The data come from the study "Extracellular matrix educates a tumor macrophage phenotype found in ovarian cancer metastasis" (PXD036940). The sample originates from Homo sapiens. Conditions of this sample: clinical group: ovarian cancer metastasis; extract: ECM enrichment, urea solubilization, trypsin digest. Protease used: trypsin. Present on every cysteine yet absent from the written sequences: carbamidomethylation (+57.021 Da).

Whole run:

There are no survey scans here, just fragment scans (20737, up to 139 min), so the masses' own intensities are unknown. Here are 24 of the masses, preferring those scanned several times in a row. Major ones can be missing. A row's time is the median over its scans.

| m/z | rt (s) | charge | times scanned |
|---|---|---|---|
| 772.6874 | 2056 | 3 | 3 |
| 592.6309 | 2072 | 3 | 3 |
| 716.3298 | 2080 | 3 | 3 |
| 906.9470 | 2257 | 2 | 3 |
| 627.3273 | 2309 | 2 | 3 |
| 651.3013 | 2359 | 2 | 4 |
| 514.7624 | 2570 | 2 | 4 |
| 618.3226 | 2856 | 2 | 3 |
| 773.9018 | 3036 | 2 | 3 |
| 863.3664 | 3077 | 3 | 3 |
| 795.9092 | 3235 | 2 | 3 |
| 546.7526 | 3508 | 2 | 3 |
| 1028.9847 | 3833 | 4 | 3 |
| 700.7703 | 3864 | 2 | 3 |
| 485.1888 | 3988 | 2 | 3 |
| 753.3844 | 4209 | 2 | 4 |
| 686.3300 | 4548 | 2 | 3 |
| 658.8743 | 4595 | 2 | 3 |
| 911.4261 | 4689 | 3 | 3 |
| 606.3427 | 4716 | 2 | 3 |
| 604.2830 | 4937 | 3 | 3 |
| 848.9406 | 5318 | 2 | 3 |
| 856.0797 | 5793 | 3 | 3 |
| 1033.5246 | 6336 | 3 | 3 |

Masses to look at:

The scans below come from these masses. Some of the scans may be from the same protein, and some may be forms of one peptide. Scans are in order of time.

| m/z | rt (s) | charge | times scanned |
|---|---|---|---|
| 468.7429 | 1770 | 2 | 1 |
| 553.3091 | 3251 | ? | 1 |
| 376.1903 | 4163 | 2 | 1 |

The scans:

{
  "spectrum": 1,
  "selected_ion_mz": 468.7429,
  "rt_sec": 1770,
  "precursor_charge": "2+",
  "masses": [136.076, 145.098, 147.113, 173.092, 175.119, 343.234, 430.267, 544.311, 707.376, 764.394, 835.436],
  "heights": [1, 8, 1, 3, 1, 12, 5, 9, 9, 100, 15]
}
Top hit: TAGYNSPVK (confidence 0.99)
Fragment matches: 764.394 -> y7; 835.436 -> y8; 343.234 -> y3; 544.311 -> y5; 707.376 -> y6; 145.098 -> a2; 430.267 -> y4; 173.092 -> b2; 147.113 -> y1; 136.076 -> immonium Y

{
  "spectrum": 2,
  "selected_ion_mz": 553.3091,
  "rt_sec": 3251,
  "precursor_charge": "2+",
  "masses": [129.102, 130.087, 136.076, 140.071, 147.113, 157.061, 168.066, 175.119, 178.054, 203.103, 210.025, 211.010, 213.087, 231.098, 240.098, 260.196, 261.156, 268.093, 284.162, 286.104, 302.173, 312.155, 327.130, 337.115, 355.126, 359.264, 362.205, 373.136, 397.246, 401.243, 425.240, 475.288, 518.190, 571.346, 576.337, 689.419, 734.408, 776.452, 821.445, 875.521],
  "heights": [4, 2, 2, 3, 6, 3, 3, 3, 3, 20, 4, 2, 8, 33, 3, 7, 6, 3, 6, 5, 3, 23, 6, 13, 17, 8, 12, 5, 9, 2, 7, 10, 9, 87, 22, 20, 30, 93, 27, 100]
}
Top hit: TEVSLTLTNK (confidence 0.99)
Fragment matches: 875.521 -> y8; 776.452 -> y7; 231.098 -> b2; 312.155 -> b3-H2O; 576.337 -> y5; 689.419 -> y6; 203.103 -> a2; 362.205 -> y3; 475.288 -> y4; 213.087 -> b2-H2O; 261.156 -> y2; 147.113 -> y1; 129.102 -> y1-H2O; 302.173 -> a3; 130.087 -> y1-NH3; 401.243 -> int(VSLT)

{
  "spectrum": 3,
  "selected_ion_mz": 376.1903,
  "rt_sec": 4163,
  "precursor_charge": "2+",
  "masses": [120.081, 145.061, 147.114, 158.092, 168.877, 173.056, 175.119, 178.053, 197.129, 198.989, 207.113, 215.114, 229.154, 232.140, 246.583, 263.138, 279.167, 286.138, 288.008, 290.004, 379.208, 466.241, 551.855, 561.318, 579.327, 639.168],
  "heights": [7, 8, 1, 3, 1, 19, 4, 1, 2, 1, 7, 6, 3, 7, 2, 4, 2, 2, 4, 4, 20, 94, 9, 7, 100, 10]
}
Top hit: DGLSFGR (confidence 0.99)
Fragment matches: 579.327 -> y5; 466.241 -> y4; 379.208 -> y3; 173.056 -> b2; 145.061 -> a2; 232.140 -> y2; 561.318 -> y5-H2O; 120.081 -> immonium F; 215.114 -> y2-NH3; 175.119 -> y1; 158.092 -> y1-NH3; 286.138 -> b3

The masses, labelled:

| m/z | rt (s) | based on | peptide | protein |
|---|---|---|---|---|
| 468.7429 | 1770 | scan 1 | TAGYNSPVK | HEBP2 |
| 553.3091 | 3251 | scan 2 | TEVSLTLTNK | IQGAP1 |
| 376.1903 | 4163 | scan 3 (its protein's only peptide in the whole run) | DGLSFGR | MOGS (rests on one peptide) |